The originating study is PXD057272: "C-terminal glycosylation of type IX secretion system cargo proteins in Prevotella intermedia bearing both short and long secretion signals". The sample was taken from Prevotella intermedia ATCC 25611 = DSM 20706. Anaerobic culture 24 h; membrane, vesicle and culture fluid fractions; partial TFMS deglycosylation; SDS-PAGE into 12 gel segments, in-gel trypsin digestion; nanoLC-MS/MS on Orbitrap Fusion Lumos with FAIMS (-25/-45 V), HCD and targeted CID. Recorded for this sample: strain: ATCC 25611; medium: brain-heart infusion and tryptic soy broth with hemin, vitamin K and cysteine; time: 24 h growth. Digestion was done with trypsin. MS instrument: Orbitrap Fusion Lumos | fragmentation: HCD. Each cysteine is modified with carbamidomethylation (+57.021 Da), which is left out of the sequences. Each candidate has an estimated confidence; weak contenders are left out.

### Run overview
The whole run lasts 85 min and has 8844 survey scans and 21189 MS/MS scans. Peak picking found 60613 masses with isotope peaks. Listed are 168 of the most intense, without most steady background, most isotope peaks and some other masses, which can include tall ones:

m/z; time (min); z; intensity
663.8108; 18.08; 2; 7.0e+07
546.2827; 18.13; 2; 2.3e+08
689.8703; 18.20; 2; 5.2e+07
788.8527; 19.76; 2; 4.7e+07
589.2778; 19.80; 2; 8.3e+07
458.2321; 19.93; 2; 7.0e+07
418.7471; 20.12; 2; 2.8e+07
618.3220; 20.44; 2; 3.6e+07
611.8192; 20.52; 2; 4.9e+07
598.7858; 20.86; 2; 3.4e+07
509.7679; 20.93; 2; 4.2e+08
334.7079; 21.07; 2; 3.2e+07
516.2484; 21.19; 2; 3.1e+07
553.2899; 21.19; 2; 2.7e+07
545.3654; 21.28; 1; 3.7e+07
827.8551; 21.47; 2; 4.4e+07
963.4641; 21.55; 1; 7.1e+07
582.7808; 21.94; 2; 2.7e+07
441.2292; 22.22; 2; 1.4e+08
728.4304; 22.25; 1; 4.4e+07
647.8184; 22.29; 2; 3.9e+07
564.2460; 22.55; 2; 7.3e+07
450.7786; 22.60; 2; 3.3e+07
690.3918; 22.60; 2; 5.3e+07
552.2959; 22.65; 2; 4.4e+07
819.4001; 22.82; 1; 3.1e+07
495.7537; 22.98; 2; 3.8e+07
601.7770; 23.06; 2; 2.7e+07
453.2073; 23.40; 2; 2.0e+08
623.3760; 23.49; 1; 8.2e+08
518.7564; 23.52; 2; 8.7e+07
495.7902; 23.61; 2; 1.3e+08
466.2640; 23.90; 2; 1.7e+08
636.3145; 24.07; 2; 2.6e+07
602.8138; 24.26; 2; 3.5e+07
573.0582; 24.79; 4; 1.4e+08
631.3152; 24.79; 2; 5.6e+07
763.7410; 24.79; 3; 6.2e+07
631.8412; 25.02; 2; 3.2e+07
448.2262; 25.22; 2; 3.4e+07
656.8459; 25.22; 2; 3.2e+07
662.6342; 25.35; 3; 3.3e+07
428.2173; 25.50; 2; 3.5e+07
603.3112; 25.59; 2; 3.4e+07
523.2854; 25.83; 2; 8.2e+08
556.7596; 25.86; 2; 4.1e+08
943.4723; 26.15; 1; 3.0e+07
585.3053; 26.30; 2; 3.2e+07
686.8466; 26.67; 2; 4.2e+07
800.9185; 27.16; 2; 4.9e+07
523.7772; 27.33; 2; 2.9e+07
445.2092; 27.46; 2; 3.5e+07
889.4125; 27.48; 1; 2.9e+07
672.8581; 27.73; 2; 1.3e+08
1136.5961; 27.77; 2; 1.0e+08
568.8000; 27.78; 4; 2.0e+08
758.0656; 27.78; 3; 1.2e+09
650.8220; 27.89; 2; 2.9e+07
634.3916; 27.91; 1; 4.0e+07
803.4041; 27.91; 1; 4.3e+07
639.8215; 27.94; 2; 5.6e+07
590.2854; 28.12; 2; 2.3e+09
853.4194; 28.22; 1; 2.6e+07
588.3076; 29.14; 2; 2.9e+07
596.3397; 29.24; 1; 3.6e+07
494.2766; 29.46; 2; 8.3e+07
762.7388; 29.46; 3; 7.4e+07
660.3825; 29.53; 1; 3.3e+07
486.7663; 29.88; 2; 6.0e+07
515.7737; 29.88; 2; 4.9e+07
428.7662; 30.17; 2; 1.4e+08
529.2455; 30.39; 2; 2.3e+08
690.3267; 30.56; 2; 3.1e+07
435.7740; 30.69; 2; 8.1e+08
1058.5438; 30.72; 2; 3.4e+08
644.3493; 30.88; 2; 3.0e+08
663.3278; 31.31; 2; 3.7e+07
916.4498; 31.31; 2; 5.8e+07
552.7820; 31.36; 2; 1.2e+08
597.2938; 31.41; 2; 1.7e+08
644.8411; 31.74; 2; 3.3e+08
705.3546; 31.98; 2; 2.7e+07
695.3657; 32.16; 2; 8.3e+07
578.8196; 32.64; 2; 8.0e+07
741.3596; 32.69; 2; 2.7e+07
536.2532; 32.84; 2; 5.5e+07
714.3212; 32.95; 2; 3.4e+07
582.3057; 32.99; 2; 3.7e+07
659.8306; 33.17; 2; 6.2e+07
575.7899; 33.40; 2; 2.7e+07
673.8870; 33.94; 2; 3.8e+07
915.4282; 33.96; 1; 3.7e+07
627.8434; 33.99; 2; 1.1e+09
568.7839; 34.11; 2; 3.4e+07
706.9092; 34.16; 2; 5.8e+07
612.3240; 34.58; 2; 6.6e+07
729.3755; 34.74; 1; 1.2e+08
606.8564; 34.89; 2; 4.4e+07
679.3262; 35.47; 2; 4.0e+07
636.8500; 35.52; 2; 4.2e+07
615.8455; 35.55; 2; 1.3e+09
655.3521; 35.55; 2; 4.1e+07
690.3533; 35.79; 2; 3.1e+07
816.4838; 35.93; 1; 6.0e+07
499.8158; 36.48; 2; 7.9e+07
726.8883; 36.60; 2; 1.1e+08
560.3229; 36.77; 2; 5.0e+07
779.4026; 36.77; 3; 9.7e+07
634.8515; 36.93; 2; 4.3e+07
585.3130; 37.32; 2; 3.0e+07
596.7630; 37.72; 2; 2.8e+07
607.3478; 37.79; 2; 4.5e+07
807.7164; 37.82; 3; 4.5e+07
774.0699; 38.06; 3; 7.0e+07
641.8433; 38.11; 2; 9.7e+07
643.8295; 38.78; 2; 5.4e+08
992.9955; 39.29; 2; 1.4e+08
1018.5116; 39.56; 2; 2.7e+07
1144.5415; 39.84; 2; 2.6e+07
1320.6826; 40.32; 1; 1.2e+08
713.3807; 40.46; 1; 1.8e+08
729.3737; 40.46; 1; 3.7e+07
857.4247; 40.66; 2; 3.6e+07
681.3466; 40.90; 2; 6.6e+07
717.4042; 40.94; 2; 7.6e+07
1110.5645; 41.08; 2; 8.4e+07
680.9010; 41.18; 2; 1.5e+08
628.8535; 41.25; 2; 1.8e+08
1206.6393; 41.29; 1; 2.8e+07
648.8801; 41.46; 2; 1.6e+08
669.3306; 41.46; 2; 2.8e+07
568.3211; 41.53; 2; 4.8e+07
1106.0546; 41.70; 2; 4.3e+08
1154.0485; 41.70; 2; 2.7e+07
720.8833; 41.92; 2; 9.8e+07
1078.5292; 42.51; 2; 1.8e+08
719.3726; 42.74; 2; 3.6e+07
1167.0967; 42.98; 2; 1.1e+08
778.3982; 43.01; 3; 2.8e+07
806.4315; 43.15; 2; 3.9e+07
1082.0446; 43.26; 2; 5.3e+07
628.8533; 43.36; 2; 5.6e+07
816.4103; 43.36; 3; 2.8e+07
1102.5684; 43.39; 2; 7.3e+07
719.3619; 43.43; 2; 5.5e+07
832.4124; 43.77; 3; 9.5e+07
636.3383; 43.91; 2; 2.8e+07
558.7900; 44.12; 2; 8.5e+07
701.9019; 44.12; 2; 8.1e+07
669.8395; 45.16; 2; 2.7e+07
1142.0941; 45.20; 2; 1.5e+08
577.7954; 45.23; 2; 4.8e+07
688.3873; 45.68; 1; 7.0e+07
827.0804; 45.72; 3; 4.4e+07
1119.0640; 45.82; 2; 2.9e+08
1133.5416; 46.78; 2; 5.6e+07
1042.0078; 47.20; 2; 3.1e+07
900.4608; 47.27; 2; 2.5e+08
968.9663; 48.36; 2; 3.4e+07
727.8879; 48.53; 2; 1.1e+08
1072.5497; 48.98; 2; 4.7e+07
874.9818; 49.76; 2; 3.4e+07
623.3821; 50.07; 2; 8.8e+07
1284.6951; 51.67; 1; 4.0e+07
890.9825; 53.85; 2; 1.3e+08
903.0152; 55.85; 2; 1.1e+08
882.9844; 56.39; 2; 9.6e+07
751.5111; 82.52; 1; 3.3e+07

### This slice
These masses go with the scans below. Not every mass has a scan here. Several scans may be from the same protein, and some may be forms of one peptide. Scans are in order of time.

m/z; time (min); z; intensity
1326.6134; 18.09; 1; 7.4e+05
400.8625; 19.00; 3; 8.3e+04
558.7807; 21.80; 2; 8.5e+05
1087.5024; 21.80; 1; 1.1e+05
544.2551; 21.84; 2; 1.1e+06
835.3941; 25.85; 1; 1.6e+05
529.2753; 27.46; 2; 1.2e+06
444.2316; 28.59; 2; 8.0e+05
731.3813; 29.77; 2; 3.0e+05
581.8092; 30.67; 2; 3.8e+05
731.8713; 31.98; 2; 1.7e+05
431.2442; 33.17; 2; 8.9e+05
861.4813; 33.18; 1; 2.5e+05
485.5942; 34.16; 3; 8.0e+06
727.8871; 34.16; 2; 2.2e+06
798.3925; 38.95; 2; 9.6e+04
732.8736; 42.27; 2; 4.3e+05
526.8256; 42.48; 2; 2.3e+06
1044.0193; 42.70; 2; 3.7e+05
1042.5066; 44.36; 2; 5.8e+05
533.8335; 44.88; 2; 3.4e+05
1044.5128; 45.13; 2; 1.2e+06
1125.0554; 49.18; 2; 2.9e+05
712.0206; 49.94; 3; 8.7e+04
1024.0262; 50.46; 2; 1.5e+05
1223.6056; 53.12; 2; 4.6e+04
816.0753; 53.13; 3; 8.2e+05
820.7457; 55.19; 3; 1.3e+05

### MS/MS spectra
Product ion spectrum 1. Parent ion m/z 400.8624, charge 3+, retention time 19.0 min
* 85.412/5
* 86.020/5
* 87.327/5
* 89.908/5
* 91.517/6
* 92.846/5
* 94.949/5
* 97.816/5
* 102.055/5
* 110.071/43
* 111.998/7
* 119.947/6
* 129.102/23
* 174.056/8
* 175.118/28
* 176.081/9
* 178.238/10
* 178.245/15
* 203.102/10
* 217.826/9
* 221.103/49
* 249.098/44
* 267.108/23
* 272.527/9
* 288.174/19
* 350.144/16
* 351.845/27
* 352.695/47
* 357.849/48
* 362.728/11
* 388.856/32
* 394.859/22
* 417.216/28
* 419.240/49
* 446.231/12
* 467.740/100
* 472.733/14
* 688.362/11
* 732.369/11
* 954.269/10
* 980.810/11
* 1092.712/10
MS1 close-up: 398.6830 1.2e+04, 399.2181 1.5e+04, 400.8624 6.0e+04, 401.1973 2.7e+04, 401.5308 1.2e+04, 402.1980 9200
Assignment: not identified

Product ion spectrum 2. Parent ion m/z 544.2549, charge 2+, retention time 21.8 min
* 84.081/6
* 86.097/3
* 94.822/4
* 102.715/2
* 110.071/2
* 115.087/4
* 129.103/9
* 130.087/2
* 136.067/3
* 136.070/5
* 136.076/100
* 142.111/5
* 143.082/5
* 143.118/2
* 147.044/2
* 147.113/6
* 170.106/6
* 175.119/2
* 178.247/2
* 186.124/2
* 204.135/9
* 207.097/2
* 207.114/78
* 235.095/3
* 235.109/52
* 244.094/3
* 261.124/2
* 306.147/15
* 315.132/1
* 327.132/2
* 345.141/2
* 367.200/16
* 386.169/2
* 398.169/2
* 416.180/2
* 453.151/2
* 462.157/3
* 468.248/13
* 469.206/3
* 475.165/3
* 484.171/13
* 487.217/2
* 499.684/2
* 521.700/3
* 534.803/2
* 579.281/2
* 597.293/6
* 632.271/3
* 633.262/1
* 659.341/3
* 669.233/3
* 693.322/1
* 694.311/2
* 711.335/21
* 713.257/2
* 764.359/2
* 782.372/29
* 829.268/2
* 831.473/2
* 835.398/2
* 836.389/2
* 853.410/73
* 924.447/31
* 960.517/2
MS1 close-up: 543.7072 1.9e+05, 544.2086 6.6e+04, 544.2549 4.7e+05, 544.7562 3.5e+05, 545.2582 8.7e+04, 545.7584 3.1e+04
Assignment: YAAANETYGK
Confidence in the match: 0.99
Source protein: Sialate O-acetylesterase domain-containing protein (D2S45_02190, A0A3R8HQR4)
Peak labels:
- 84.08: immonium K-NH3
- 115.09: int(AA-CO)
- 129.10: y1-H2O+
- 130.09: y1-NH3+
- 136.08: immonium Y
- 143.08: int(AA)
- 147.11: y1+
- 186.12: y2-H2O+
- 204.14: y2+
- 207.11: a2+
- 235.11: b2+
- 244.09: int(NE)
- 306.15: b3+
- 315.13: int(ANE)
- 327.13: int(NET-H2O)
- 345.14: int(NET)
- 367.20: y3+
- 386.17: int(AANE)
- 416.18: int(ANET)
- 468.25: y4+
- 579.28: y5-H2O+
- 597.29: y5+
- 693.32: y6-H2O+
- 694.31: y6-NH3+
- 711.34: y6+
- 764.36: y7-H2O+
- 782.37: y7+
- 835.40: y8-H2O+
- 836.39: y8-NH3+
- 853.41: y8+
- 924.45: y9+

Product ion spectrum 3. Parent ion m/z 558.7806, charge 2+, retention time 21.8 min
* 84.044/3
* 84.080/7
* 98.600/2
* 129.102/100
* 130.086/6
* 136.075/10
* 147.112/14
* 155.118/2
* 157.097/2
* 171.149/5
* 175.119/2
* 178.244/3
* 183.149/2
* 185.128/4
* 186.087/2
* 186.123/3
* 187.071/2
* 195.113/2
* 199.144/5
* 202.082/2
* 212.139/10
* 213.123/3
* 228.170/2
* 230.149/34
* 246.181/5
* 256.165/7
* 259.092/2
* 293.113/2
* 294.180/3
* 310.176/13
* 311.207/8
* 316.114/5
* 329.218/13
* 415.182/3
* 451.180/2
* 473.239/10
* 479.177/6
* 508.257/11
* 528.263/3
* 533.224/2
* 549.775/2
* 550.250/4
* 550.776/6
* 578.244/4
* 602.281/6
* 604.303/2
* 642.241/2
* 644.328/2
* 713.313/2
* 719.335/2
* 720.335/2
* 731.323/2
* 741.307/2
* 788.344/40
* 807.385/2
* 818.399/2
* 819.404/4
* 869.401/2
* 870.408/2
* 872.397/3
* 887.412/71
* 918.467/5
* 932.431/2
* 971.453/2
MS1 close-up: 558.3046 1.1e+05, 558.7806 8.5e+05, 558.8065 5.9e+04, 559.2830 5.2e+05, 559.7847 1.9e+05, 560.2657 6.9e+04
Assignment: TKVGEEYYK
Confidence in the match: 0.99
Source protein: Uncharacterized protein (CTM62_06570, A0A2D3L754)
Peak labels:
- 84.04: immonium E-H2O
- 84.08: immonium K-NH3
- 129.10: y1-H2O+
- 130.09: y1-NH3+
- 136.08: immonium Y
- 147.11: y1+
- 157.10: int(VG)
- 187.07: int(GE)
- 212.14: b2-H2O+
- 213.12: b2-NH3+
- 228.17: int(KV)
- 230.15: b2+
- 259.09: int(EE)
- 293.11: int(EY)
- 310.18: y2+
- 311.21: b3-H2O+
- 316.11: int(GEE)
- 329.22: b3+
- 415.18: int(VGEE)
- 473.24: y3+
- 479.18: int(GEEY)
- 508.26: y8++
- 549.78: precursor-H2O++
- 602.28: y4+
- 644.33: b6+
- 713.31: y5-H2O+
- 731.32: y5+
- 788.34: y6+
- 807.39: b7+
- 869.40: y7-H2O+
- 887.41: y7+

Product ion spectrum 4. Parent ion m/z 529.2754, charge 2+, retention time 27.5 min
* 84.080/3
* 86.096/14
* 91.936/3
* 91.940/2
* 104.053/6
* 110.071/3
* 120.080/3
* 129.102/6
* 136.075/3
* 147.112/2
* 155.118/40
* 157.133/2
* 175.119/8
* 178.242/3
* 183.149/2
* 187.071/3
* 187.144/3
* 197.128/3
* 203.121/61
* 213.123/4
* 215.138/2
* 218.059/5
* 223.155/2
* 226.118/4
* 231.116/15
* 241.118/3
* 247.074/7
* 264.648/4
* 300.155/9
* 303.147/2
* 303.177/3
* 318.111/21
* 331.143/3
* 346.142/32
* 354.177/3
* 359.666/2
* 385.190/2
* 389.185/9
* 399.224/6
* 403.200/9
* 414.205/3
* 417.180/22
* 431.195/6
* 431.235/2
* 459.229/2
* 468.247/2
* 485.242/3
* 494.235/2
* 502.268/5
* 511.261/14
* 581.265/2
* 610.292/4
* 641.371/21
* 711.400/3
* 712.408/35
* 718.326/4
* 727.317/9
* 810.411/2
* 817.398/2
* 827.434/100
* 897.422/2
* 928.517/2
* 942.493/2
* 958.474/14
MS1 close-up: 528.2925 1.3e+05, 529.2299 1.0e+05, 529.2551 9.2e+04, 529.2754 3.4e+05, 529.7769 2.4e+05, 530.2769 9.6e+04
Assignment: VMDAIPQQR
Confidence in the match: 0.99
Source protein: Secretion protein (CTM53_06745, A0AAJ3RT95)
Peak labels:
- 86.10: immonium L/I
- 104.05: immonium M
- 175.12: y1+
- 187.07: int(DA)
- 203.12: a2+
- 226.12: int(PQ)
- 231.12: b2+
- 247.07: int(MD)
- 264.65: y4++
- 300.16: int(DAI)
- 303.18: y2+
- 318.11: int(MDA)
- 346.14: b3+
- 354.18: int(PQQ)
- 389.19: a4+
- 414.21: y3-NH3+
- 417.18: b4+
- 431.20: int(MDAI)
- 431.24: y3+
- 511.26: y4-NH3+
- 641.37: y5+
- 712.41: y6+
- 810.41: y7-NH3+
- 827.43: y7+
- 958.47: y8+

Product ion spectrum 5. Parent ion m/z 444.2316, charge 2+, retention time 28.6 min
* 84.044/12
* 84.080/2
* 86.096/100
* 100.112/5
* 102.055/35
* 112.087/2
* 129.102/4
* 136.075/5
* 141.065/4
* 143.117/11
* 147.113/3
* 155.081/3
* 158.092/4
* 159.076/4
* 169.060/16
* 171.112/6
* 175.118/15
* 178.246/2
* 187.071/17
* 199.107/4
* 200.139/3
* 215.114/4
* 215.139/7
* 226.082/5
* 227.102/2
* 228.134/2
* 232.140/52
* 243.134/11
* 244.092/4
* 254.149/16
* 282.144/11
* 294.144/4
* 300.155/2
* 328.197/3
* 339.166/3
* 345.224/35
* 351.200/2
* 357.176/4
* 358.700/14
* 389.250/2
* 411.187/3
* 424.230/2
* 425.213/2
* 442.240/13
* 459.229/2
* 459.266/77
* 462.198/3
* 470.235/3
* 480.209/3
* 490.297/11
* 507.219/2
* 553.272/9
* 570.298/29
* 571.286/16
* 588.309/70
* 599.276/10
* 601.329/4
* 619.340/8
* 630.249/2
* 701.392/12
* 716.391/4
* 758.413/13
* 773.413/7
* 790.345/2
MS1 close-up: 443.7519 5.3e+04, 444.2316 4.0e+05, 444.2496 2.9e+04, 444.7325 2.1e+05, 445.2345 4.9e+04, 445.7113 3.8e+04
Assignment: EGLENLGR
Confidence in the match: 0.99
Source protein: Sialate O-acetylesterase domain-containing protein (D2S45_02190, A0A3R8HQR4)
Peak labels:
- 84.04: immonium E-H2O
- 86.10: immonium L/I
- 102.06: a1+
- 112.09: immonium R-NH3
- 143.12: int(GL-CO)
- 158.09: y1-NH3+
- 159.08: a2+
- 169.06: b2-H2O+
- 171.11: int(GL)
- 175.12: y1+
- 187.07: b2+
- 200.14: int(NL-CO)
- 215.11: y2-NH3+
- 215.14: int(LE-CO)
- 226.08: int(EN-H2O)
- 228.13: int(NL)
- 232.14: y2+
- 243.13: int(LE)
- 244.09: int(EN)
- 282.14: b3-H2O+
- 300.16: b3+
- 328.20: y3-NH3+
- 339.17: int(LEN-H2O)
- 345.22: y3+
- 351.20: y6++
- 357.18: int(LEN)
- 411.19: b4-H2O+
- 442.24: y4-NH3+
- 459.27: y4+
- 570.30: y5-H2O+
- 571.29: y5-NH3+
- 588.31: y5+
- 701.39: y6+
- 758.41: y7+

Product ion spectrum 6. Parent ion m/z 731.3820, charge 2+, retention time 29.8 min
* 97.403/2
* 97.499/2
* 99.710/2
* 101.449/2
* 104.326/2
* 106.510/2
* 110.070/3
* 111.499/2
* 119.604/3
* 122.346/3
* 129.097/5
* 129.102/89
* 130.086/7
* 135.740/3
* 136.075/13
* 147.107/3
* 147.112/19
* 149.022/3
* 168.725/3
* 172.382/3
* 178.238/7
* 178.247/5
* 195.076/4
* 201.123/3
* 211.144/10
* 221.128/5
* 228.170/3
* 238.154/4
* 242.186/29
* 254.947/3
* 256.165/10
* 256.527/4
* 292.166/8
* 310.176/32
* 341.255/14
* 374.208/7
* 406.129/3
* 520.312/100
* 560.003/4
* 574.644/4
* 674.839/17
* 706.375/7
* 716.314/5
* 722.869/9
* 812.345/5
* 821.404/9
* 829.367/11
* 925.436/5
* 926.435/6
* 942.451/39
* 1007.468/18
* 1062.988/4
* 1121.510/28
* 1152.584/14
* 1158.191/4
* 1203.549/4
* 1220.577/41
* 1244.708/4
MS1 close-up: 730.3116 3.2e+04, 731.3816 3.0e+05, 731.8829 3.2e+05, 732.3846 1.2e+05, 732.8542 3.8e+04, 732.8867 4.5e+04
Assignment: IKVNGEDADPLYK
Confidence in the match: 0.99
Source protein: Glutathione peroxidase (CLI71_12510, A0A2A6ECB0)
Peak labels:
- 129.10: y1-H2O+
- 130.09: y1-NH3+
- 136.08: immonium Y
- 147.11: y1+
- 211.14: int(PL)
- 228.17: int(KV)
- 242.19: b2+
- 292.17: y2-H2O+
- 310.18: y2+
- 341.26: b3+
- 374.21: int(PLY)
- 520.31: y4+
- 674.84: y12++
- 706.38: y6+
- 722.87: precursor-NH3++
- 821.40: y7+
- 942.45: b9+
- 1007.47: y9+
- 1121.51: y10+
- 1152.58: b11+
- 1203.55: y11-NH3+
- 1220.58: y11+

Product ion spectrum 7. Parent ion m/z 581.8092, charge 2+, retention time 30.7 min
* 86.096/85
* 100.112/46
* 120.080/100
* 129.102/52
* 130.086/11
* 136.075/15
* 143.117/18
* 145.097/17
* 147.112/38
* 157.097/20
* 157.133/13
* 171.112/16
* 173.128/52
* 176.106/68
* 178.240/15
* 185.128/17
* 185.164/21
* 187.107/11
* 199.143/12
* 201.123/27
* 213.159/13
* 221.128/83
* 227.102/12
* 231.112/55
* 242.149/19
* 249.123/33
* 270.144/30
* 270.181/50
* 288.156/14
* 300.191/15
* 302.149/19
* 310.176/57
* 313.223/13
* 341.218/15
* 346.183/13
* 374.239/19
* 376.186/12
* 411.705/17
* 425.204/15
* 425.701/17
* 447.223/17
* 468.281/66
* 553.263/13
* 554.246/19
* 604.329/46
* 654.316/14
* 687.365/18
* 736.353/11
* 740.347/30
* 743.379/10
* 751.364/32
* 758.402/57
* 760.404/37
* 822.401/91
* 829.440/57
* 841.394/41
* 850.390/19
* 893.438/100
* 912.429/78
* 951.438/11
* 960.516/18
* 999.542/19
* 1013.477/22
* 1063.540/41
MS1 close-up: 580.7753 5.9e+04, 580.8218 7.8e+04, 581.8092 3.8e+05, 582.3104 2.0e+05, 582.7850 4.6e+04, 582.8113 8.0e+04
Assignment: VGLAAM(+15.99)SE(+14.02)NIK
Confidence in the match: 0.90
Source protein: Secretion protein (CTM53_06745, A0AAJ3RT95)
Peak labels:
- 86.10: immonium L/I
- 129.10: a2+
- 130.09: y1-NH3+
- 147.11: y1+
- 157.10: b2+
- 242.15: int(GLA)
- 270.18: b3+
- 313.22: a4+
- 341.22: b4+
- 374.24: y3+
- 376.19: y6++
- 411.71: y7++
- 447.22: y8++
- 604.33: y5+
- 687.37: y6-CH4SO+
- 751.36: y6+
- 758.40: y7-CH4SO+
- 822.40: y7+
- 829.44: y8-CH4SO+
- 893.44: y8+
- 999.54: y10-CH4SO+
- 1063.54: y10+

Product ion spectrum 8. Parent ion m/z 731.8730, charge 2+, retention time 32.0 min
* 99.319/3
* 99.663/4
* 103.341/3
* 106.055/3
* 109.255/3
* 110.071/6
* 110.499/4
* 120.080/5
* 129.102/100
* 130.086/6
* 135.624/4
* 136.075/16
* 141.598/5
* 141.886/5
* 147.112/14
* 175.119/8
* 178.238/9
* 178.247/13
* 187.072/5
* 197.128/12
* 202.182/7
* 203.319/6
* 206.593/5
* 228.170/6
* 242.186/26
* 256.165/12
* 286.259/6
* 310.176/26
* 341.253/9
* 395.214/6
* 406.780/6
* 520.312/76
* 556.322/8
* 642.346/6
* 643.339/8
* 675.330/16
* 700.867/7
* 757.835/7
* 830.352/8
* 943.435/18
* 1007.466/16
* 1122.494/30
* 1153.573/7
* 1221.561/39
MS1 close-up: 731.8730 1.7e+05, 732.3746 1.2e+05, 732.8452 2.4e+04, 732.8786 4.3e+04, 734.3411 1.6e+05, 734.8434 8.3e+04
Compared with scan 6, the neutral mass is about 0.98 Da heavier. Shared peaks include that scan's b2+, b3+, y1+, y2+, y4+ and y9+. Shifted by that mass, divided by the ion's charge: scan 6's b9+ to 943.44, b11+ to 1153.57, y10+ to 1122.49, y11+ to 1221.56, y12++ to 675.33.
Assignment: IKVN(+0.98)GEDADPLYK
Confidence in the match: 0.99
Source protein: Glutathione peroxidase (CLI71_12510, A0A2A6ECB0)
Peak labels:
- 129.10: y1-H2O+
- 130.09: y1-NH3+
- 136.08: immonium Y
- 147.11: y1+
- 187.07: int(GE)
- 228.17: int(KV)
- 242.19: b2+
- 310.18: y2+
- 341.25: b3+
- 520.31: y4+
- 642.35: b6+
- 675.33: y12++
- 943.44: b9+
- 1007.47: y9+
- 1122.49: y10+
- 1153.57: b11+
- 1221.56: y11+

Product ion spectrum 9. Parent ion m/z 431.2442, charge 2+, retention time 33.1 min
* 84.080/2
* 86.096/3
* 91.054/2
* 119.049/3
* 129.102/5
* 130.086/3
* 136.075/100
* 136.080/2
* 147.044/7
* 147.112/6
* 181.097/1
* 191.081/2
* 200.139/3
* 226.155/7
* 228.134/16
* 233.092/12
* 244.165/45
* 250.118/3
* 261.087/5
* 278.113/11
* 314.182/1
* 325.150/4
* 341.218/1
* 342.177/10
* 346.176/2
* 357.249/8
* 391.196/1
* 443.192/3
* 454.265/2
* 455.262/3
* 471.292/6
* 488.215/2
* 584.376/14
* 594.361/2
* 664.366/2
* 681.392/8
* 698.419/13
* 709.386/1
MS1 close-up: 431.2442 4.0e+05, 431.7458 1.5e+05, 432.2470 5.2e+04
Assignment: YNLNLPK
Confidence in the match: 0.99
Source protein: T9SS C-terminal target domain-containing protein (CLI71_12050, A0A0S3UGQ4)
Peak labels:
- 84.08: immonium K-NH3
- 86.10: immonium L/I
- 129.10: y1-H2O+
- 130.09: y1-NH3+
- 136.08: immonium Y
- 147.11: y1+
- 200.14: int(NL-CO)
- 226.16: y2-H2O+
- 228.13: int(NL)
- 244.17: y2+
- 250.12: a2+
- 261.09: b2-NH3+
- 278.11: b2+
- 341.22: int(LNL)
- 342.18: int(NLN)
- 357.25: y3+
- 391.20: b3+
- 454.27: y4-NH3+
- 455.26: int(NLNL)
- 471.29: y4+
- 488.22: b4-NH3+
- 584.38: y5+
- 681.39: y6-NH3+
- 698.42: y6+

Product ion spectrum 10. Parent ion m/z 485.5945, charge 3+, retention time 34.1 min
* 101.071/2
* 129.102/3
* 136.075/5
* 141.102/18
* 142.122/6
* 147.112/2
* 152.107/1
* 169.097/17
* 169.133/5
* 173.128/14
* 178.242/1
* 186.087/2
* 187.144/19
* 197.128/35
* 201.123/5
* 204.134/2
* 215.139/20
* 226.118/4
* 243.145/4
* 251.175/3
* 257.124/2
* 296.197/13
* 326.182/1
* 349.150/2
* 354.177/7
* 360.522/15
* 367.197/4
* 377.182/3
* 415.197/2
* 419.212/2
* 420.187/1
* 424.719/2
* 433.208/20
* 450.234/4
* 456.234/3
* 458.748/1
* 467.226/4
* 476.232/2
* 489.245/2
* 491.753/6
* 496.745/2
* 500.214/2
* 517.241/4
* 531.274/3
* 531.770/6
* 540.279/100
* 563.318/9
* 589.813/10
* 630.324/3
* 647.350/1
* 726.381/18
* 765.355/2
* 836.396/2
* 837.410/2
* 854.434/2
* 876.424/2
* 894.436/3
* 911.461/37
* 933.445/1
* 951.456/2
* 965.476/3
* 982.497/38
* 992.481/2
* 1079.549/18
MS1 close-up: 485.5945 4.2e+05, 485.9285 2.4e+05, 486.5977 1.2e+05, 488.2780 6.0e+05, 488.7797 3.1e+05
Assignment: YIVPFSM(+15.99)NLNLK
Confidence in the match: 0.85
Other candidates: another sequence or form (prob. 0.15)
Source protein: TonB-dependent receptor (CUC04_01090, A0A2G9IEE7)
Peak labels:
- 129.10: y1-H2O+
- 136.08: immonium Y
- 147.11: y1+
- 360.52: y9+++
- 491.75: y8++
- 531.27: y9-H2O++
- 531.77: y9-NH3++
- 540.28: y9++
- 589.81: y10++
- 836.40: b7-H2O+
- 965.48: y8-NH3+
- 982.50: y8+
- 1079.55: y9+

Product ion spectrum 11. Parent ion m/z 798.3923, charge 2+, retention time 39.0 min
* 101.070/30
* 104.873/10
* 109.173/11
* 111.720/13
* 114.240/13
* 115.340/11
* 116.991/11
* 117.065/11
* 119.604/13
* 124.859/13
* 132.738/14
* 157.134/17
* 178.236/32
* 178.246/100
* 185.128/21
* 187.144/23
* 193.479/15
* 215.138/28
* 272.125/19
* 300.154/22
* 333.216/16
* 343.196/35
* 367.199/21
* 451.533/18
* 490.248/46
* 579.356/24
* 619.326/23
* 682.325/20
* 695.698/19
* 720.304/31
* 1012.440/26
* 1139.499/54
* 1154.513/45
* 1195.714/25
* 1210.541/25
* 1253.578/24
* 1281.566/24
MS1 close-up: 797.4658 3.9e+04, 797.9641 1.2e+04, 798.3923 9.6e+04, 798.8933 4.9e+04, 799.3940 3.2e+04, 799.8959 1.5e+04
Assignment: TLQVGYTIDDAE(+14.02)EK
Confidence in the match: 0.20
Other candidates: TLQVGYTIDDAEE(+14.02)K (prob. 0.20); another sequence or form (prob. 0.60)
The peaks do not settle the modification site.
Source protein: Secretion protein (CTM53_06745, A0AAJ3RT95), if the peptide is right
Peak labels (best match):
- 101.07: immonium Q
- 187.14: a2+
- 215.14: b2+
- 343.20: b3+
- 490.25: y4+
- 682.33: y12-H2O++
- 720.30: y6+
- 1154.51: y10+
- 1253.58: y11+

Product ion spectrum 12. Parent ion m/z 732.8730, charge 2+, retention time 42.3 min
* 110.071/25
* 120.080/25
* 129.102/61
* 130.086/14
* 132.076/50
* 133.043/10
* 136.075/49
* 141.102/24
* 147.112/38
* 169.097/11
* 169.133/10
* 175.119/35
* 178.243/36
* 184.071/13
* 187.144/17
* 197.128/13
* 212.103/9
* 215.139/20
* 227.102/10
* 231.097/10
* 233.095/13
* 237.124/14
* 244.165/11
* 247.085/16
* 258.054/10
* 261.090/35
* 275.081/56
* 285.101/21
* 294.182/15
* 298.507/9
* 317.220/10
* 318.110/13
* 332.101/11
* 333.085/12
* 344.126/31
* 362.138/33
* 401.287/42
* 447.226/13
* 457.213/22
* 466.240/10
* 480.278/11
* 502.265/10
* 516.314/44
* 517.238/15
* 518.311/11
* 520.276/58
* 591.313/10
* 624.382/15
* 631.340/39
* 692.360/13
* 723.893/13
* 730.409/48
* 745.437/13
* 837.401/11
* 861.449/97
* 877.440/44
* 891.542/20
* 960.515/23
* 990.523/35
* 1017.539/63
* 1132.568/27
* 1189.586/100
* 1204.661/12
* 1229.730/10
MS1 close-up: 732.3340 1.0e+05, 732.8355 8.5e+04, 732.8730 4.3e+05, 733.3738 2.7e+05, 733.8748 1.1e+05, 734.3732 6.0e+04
Assignment: METIINATAPEFK
Confidence in the match: 0.99
Source protein: Alkyl hydroperoxide reductase C (ahpC, A0A0H5B3W0)
Peak labels:
- 120.08: immonium F
- 129.10: y1-H2O+
- 130.09: y1-NH3+
- 147.11: y1+
- 233.10: a2+
- 261.09: b2+
- 294.18: y2+
- 344.13: b3-H2O+
- 362.14: b3+
- 457.21: b4-H2O+
- 502.27: y4-H2O+
- 520.28: y4+
- 591.31: y5+
- 692.36: y6+
- 877.44: y8+
- 990.52: y9+
- 1204.66: y11+
Probably mixed in: NCGDGVMVDDIIR (2+, m/z 732.33): y1+ 175.12, b2+ 275.08, b3+ 332.10, y3+ 401.29, y4+ 516.31, y5+ 631.34, y6+ 730.41, y7+ 861.45, y8+ 960.52, y9+ 1017.54, y10+ 1132.57, y11+ 1189.59

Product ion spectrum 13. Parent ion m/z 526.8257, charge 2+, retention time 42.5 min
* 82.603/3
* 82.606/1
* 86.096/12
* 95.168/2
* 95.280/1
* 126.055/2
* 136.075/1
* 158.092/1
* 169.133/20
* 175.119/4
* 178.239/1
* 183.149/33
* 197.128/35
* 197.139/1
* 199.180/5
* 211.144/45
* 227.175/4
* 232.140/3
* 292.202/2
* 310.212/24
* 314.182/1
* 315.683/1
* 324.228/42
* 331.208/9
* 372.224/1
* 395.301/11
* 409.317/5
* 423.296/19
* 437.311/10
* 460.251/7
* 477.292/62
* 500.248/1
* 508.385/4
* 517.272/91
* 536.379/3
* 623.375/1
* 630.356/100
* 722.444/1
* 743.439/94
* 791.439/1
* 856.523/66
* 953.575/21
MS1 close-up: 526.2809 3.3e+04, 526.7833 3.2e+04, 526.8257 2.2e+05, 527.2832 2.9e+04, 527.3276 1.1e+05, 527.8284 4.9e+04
Assignment: VPLLIGEVGR
Confidence in the match: 0.99
Source protein: Sialate O-acetylesterase domain-containing protein (D2S45_02190, A0A3R8HQR4)
Peak labels:
- 86.10: immonium L/I
- 158.09: y1-NH3+
- 169.13: a2+
- 175.12: y1+
- 183.15: int(PL-CO)
- 197.13: b2+
- 199.18: int(LL-CO)
- 211.14: int(PL)
- 227.18: int(LL)
- 232.14: y2+
- 292.20: b3-H2O+
- 310.21: b3+
- 314.18: y3-NH3+
- 315.68: y6++
- 324.23: int(PLL)
- 331.21: y3+
- 372.22: y7++
- 395.30: a4+
- 423.30: b4+
- 437.31: int(PLLI)
- 460.25: y4+
- 477.29: y9++
- 500.25: y5-NH3+
- 508.39: a5+
- 517.27: y5+
- 536.38: b5+
- 623.38: int(PLLIGE)
- 630.36: y6+
- 722.44: b7+
- 743.44: y7+
- 856.52: y8+
- 953.58: y9+

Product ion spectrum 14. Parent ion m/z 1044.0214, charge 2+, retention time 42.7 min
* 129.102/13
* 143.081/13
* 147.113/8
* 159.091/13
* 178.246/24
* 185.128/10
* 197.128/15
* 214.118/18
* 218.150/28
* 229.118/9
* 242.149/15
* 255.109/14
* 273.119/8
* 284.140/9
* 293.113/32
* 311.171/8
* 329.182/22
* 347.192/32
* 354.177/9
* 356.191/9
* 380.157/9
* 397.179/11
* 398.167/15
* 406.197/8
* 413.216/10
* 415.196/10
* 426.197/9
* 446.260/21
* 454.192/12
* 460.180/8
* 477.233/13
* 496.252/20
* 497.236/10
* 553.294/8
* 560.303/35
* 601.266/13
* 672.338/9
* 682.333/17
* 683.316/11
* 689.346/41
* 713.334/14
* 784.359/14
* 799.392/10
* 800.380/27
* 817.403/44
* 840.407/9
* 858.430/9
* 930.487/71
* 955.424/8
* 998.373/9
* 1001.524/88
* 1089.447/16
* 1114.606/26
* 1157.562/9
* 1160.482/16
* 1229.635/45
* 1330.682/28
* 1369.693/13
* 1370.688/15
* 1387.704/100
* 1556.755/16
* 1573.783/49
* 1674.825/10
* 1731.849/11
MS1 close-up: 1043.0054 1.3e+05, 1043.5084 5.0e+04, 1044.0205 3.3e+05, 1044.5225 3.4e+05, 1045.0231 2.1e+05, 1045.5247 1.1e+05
Assignment: AAVNGTWGTDIALQENVEAK
Confidence in the match: 0.99
Source protein: Uncharacterized protein (CTM62_06570, A0A2D3L754)
Peak labels:
- 129.10: y1-H2O+
- 143.08: b2+
- 147.11: y1+
- 159.09: immonium W
- 185.13: int(IA)
- 214.12: int(VN)
- 218.15: y2+
- 229.12: int(DI)
- 242.15: b3+
- 255.11: int(NGT-H2O)
- 273.12: int(NGT)
- 329.18: y3-H2O+
- 347.19: y3+
- 356.19: b4+
- 413.22: b5+
- 446.26: y4+
- 460.18: int(WGTD)
- 496.25: b6-H2O+
- 497.24: b6-NH3+
- 560.30: y5+
- 682.33: b7-H2O+
- 683.32: b7-NH3+
- 689.35: y6+
- 799.39: y7-H2O+
- 800.38: y7-NH3+
- 817.40: y7+
- 930.49: y8+
- 955.42: b10-H2O+
- 1001.52: y9+
- 1114.61: y10+
- 1157.56: b12+
- 1229.64: y11+
- 1330.68: y12+
- 1369.69: y13-H2O+
- 1370.69: y13-NH3+
- 1387.70: y13+
- 1556.76: y14-NH3+
- 1573.78: y14+
- 1674.83: y15+
- 1731.85: y16+

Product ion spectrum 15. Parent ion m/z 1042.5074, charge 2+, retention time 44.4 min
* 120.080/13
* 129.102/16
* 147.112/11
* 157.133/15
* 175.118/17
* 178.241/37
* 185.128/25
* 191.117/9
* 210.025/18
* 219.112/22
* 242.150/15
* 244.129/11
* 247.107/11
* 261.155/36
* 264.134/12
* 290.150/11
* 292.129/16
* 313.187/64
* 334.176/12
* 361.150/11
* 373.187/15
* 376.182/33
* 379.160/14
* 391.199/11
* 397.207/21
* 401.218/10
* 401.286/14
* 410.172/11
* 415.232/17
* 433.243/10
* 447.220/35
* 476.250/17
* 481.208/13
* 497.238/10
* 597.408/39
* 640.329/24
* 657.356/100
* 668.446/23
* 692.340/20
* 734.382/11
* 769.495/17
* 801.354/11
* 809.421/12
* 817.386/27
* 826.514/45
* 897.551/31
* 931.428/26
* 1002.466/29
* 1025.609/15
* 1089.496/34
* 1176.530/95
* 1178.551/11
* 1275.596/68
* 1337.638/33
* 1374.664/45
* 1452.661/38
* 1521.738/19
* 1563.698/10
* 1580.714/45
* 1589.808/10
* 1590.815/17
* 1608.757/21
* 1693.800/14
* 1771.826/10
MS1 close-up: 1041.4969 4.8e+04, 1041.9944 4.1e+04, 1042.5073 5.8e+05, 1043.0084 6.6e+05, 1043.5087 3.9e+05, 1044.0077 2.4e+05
Assignment: ALQYSFVVSSANCPLADNK
Confidence in the match: 0.99
Source protein: Sialate O-acetylesterase domain-containing protein (D2S45_02190, A0A3R8HQR4)
Peak labels:
- 120.08: immonium F
- 129.10: y1-H2O+
- 147.11: y1+
- 157.13: a2+
- 185.13: b2+
- 242.15: int(LQ)
- 244.13: y2-NH3+
- 261.16: y2+
- 264.13: int(QY-CO)
- 292.13: int(QY)
- 313.19: b3+
- 334.18: int(SFV)
- 361.15: int(QYS-H2O)
- 376.18: y3+
- 379.16: int(QYS)
- 397.21: int(PLAD)
- 433.24: int(SFVV)
- 447.22: y4+
- 476.25: b4+
- 497.24: int(YSFV)
- 640.33: y6-NH3+
- 657.36: y6+
- 692.34: b6-H2O+
- 809.42: b7+
- 817.39: y7+
- 931.43: y8+
- 1002.47: y9+
- 1089.50: y10+
- 1176.53: y11+
- 1275.60: y12+
- 1374.66: y13+
- 1521.74: y14+
- 1608.76: y15+
- 1771.83: y16+

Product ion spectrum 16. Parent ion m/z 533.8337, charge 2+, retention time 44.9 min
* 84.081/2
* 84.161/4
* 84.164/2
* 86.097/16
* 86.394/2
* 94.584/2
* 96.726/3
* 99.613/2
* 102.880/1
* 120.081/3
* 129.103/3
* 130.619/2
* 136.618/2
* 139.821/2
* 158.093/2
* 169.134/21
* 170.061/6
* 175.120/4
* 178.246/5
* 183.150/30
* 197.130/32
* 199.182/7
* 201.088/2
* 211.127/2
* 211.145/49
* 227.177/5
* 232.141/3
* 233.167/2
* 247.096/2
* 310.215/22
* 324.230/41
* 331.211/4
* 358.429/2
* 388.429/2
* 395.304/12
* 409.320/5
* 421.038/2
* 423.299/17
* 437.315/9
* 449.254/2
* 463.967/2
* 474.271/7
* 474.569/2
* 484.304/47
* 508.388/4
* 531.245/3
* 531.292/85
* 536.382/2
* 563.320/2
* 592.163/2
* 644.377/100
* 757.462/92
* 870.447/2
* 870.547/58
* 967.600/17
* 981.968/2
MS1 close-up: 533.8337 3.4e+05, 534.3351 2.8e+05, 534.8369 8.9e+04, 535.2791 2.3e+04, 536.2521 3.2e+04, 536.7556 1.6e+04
Compared with scan 13, this peptide measures about 14.02 Da heavier. Shared peaks include scan 13's b2+, b3+, b4+, b5+, y1+, y2+ and y3+. Shifted by that mass: scan 13's y4+ to 474.27, y5+ to 531.29, y6+ to 644.38, y7+ to 757.46, y8+ to 870.55.
Assignment: VPLLIGE(+14.02)VGR
Confidence in the match: 0.90
Source protein: Sialate O-acetylesterase domain-containing protein (D2S45_02190, A0A3R8HQR4)
Peak labels:
- 86.10: immonium L/I
- 158.09: y1-NH3+
- 169.13: a2+
- 175.12: y1+
- 183.15: int(PL-CO)
- 197.13: b2+
- 199.18: int(LL-CO)
- 201.09: int(GE(+14.02))
- 211.15: int(PL)
- 227.18: int(LL)
- 232.14: y2+
- 310.22: b3+
- 324.23: int(PLL)
- 331.21: y3+
- 395.30: a4+
- 423.30: b4+
- 437.32: int(PLLI)
- 474.27: y4+
- 484.30: y9++
- 508.39: a5+
- 531.29: y5+
- 536.38: b5+
- 644.38: y6+
- 757.46: y7+
- 870.55: y8+
- 967.60: y9+

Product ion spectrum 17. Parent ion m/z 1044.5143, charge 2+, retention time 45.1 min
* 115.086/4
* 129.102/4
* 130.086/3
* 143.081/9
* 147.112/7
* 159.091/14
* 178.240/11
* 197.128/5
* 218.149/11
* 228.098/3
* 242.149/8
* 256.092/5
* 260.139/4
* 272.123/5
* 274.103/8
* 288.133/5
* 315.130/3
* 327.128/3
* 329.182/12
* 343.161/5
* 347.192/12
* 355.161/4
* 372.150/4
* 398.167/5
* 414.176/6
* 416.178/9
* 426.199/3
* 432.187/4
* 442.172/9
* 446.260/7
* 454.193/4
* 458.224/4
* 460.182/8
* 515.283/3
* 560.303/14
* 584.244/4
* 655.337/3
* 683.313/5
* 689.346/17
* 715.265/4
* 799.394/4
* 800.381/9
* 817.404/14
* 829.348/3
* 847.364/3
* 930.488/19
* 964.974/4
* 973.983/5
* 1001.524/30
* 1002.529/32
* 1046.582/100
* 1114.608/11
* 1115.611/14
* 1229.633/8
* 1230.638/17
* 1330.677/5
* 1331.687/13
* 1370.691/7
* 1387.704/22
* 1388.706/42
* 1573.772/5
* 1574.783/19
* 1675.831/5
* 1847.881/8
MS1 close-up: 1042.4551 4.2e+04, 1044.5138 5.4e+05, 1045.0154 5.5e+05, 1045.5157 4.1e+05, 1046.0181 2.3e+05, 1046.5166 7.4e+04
Against scan 14, this peptide measures about 0.99 Da heavier. Shared peaks include that scan's y7+, y8+, y9+, y10+, y11+, y12+, y13+ and y14+.
Assignment: AAVN(+0.98)GTWGTDIALQENVEAK
Confidence in the match: 0.85
Other candidates: another sequence or form (prob. 0.15)
Source protein: Uncharacterized protein (CTM62_06570, A0A2D3L754)
Peak labels:
- 115.09: a2+
- 129.10: y1-H2O+
- 130.09: y1-NH3+
- 143.08: b2+
- 147.11: y1+
- 159.09: immonium W
- 218.15: y2+
- 242.15: b3+
- 256.09: int(N(+0.98)GT-H2O)
- 272.12: int(VN(+0.98)G)
- 274.10: int(N(+0.98)GT)
- 329.18: y3-H2O+
- 343.16: int(ENV)
- 347.19: y3+
- 372.15: int(QEN)
- 446.26: y4+
- 460.18: int(N(+0.98)GTW)
- 560.30: y5+
- 683.31: b7-H2O+
- 689.35: y6+
- 799.39: y7-H2O+
- 800.38: y7-NH3+
- 817.40: y7+
- 930.49: y8+
- 1001.52: y9+
- 1002.53: y9+ M+1
- 1114.61: y10+
- 1115.61: y10+ M+1
- 1229.63: y11+
- 1330.68: y12+
- 1387.70: y13+
- 1573.77: y14+

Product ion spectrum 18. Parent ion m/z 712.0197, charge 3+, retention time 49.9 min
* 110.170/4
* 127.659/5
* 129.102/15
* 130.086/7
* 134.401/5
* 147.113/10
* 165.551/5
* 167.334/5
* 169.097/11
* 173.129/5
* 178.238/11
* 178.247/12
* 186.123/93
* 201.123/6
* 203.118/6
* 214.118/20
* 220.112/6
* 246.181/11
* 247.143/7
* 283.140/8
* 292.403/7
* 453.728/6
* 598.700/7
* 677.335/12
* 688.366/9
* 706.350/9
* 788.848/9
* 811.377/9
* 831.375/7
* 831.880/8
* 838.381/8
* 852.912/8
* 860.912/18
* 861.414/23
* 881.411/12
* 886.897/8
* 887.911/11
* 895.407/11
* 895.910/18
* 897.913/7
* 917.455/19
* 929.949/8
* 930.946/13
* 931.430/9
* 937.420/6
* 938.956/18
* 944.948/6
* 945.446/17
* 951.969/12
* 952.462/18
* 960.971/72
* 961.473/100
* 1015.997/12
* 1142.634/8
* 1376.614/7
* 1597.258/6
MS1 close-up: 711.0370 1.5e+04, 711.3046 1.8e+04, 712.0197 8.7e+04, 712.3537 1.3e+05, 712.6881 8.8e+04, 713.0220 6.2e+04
Assignment: NVSIVTFVYNDSGVQQVVK + a calcium ion in place of two protons (+37.947 Da) (site open)
Confidence in the match: 0.40
Other candidates: another sequence or form (prob. 0.60)
Source protein: Uncharacterized protein (CTM62_06570, A0A2D3L754), if the peptide is right
Peak labels:
- 129.10: y1-H2O+
- 130.09: y1-NH3+
- 147.11: y1+
- 173.13: y3++
- 186.12: a2+
- 214.12: b2+
- 246.18: y2+
- 283.14: b3-H2O+
- 706.35: precursor-NH3+++
- 811.38: y14++
- 860.91: y15++
- 861.41: y15++ M+1
- 917.46: y16++
- 951.97: y17-H2O++
- 952.46: y17-NH3++
- 960.97: y17++
- 961.47: y17++ M+1

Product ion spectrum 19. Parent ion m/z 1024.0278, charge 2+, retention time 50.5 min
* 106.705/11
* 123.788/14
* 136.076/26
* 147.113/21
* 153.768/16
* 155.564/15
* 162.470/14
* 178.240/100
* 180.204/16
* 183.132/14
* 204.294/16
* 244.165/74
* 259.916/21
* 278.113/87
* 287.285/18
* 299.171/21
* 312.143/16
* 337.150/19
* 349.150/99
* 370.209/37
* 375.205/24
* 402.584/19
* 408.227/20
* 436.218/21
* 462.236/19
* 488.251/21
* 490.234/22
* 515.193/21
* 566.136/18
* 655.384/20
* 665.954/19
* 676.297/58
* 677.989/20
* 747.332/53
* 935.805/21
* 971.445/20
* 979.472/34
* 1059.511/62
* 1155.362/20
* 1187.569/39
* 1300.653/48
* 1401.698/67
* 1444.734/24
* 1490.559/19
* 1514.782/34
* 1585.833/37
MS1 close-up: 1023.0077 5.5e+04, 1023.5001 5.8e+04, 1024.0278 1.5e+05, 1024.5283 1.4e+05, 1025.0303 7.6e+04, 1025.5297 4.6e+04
Assignment: YNALALTLQAQIAGEDMPK
Confidence in the match: 0.99
Source protein: a variant or close relative of Secretion protein (CTM53_06745, A0AAJ3RT95)
Peak labels:
- 136.08: immonium Y
- 147.11: y1+
- 244.17: y2+
- 278.11: b2+
- 299.17: int(NAL)
- 349.15: b3+
- 370.21: int(NALA)
- 375.21: y3+
- 462.24: b4+
- 490.23: y4+
- 676.30: y6+
- 747.33: y7+
- 971.45: y9-NH3+
- 1059.51: y10+
- 1187.57: y11+
- 1300.65: y12+
- 1401.70: y13+
- 1514.78: y14+
- 1585.83: y15+

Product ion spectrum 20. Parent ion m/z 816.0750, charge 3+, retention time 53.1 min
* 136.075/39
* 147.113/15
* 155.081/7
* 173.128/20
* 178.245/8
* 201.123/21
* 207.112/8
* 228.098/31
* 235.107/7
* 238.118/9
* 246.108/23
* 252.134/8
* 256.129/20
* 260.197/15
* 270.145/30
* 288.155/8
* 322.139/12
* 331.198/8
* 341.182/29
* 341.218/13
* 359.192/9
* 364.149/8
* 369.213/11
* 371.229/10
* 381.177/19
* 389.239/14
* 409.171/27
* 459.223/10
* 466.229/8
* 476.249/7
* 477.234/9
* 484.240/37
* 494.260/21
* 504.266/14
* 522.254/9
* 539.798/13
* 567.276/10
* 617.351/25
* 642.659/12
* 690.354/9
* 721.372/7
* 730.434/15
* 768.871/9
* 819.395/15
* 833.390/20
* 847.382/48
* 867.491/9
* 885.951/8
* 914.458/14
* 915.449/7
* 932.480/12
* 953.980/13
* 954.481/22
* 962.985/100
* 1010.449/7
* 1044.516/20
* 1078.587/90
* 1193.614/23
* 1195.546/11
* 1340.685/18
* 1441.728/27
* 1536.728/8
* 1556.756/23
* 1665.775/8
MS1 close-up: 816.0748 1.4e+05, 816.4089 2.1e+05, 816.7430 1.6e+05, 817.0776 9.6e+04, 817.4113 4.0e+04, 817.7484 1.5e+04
Assignment: ISSAYPGTLDTFDPNHILDEIK
Confidence in the match: 0.99
Source protein: Uncharacterized protein (CTI18_09965, A0A2G8I6W3)
Peak labels:
- 136.08: immonium Y
- 147.11: y1+
- 155.08: int(PG)
- 173.13: a2+
- 201.12: b2+
- 207.11: int(AY-CO)
- 228.10: int(SSA-H2O)
- 235.11: int(AY)
- 238.12: int(PGT-H2O)
- 246.11: int(SSA)
- 256.13: int(PGT)
- 260.20: y2+
- 270.15: b3-H2O+
- 288.16: b3+
- 322.14: int(SAY)
- 331.20: a4+
- 341.18: b4-H2O+
- 359.19: b4+
- 364.15: int(DTF)
- 369.21: int(PGTL)
- 371.23: y3-H2O+
- 389.24: y3+
- 409.17: int(SSAY)
- 477.23: int(LDTF)
- 484.24: int(PGTLD)
- 494.26: a5+
- 504.27: y4+
- 522.25: b5+
- 539.80: y9++
- 617.35: y5+
- 690.35: int(PNHILD)
- 721.37: y12++
- 730.43: y6+
- 867.49: y7+
- 885.95: y15++
- 914.46: y16++
- 953.98: y17-H2O++
- 954.48: y17-NH3++
- 962.99: y17++
- 1044.52: y18++
- 1078.59: y9+
- 1193.61: y10+
- 1340.69: y11+
- 1441.73: y12+
- 1556.76: y13+

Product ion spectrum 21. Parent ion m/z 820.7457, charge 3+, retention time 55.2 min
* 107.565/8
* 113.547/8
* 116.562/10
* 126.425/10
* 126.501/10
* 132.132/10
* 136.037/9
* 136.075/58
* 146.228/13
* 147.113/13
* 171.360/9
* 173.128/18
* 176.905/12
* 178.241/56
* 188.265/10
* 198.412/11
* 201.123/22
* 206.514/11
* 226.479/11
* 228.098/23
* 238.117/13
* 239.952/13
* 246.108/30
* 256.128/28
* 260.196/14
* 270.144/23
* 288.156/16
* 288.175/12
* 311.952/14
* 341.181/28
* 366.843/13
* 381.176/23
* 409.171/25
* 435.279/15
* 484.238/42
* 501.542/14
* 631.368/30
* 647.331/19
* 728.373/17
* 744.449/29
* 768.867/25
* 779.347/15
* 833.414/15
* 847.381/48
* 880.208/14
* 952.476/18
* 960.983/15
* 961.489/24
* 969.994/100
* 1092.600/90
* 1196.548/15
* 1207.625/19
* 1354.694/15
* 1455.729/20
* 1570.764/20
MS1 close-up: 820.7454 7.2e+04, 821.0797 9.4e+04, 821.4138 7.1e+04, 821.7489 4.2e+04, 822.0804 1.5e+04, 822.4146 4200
Assignment: unknown

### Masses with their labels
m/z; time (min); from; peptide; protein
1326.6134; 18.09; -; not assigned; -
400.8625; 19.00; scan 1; not assigned; -
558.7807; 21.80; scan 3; TKVGEEYYK; Uncharacterized protein (A0A2D3L754)
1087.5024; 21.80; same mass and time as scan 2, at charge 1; YAAANETYGK; Sialate O-acetylesterase domain-containing protein (A0A3R8HQR4)
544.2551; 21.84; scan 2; YAAANETYGK; Sialate O-acetylesterase domain-containing protein (A0A3R8HQR4)
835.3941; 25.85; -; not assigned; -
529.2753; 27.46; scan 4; VMDAIPQQR; Secretion protein (A0AAJ3RT95)
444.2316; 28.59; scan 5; EGLENLGR; Sialate O-acetylesterase domain-containing protein (A0A3R8HQR4)
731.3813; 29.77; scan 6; IKVNGEDADPLYK; Glutathione peroxidase (A0A2A6ECB0)
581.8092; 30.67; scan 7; VGLAAM(+15.99)SE(+14.02)NIK; Secretion protein (A0AAJ3RT95)
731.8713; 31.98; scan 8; IKVN(+0.98)GEDADPLYK; Glutathione peroxidase (A0A2A6ECB0)
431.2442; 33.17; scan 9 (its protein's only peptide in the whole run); YNLNLPK; T9SS C-terminal target domain-containing protein (A0A0S3UGQ4) (rests on one peptide)
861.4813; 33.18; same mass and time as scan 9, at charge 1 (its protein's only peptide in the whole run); YNLNLPK; T9SS C-terminal target domain-containing protein (A0A0S3UGQ4) (rests on one peptide)
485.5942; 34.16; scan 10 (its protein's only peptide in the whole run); YIVPFSM(+15.99)NLNLK; TonB-dependent receptor (A0A2G9IEE7) (rests on one peptide)
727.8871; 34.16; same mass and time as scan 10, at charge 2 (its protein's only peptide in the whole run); YIVPFSM(+15.99)NLNLK; TonB-dependent receptor (A0A2G9IEE7) (rests on one peptide)
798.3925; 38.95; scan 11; TLQVGYTIDDAE(+14.02)EK (only a guess); Secretion protein (A0AAJ3RT95), if the peptide is right
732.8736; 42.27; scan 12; METIINATAPEFK; ahpC
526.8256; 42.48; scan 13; VPLLIGEVGR; Sialate O-acetylesterase domain-containing protein (A0A3R8HQR4)
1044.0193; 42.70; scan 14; AAVNGTWGTDIALQENVEAK; Uncharacterized protein (A0A2D3L754)
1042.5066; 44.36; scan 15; ALQYSFVVSSANCPLADNK; Sialate O-acetylesterase domain-containing protein (A0A3R8HQR4)
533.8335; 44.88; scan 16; VPLLIGE(+14.02)VGR; Sialate O-acetylesterase domain-containing protein (A0A3R8HQR4)
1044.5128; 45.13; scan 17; AAVN(+0.98)GTWGTDIALQENVEAK; Uncharacterized protein (A0A2D3L754)
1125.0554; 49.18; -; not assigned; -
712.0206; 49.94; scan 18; NVSIVTFVYNDSGVQQVVK plus a calcium ion in place of two protons (+37.947 Da), site not determined (only a guess); Uncharacterized protein (A0A2D3L754), if the peptide is right
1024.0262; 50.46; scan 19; YNALALTLQAQIAGEDMPK; a variant or close relative of Secretion protein (A0AAJ3RT95)
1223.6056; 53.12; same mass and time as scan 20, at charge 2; ISSAYPGTLDTFDPNHILDEIK; Uncharacterized protein (A0A2G8I6W3)
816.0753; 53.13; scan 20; ISSAYPGTLDTFDPNHILDEIK; Uncharacterized protein (A0A2G8I6W3)
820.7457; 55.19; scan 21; not assigned; -

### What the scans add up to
- Scans 2, 5, 13, 15 and 16: 4 peptides of Sialate O-acetylesterase domain-containing protein (D2S45_02190, A0A3R8HQR4). These scans cover residues 165-174, 181-190, 194-212 and 218-225 of its 332 residues.
- Scans 3, 14 and 17: 2 peptides of Uncharacterized protein (CTM62_06570, A0A2D3L754). These scans cover residues 89-97 and 198-217 of its 255 residues. Scan 18 may belong here too.
- Scans 4, 7 and 19: 3 peptides of Secretion protein (CTM53_06745, A0AAJ3RT95) or of its close relatives. Scan 11 may belong here too.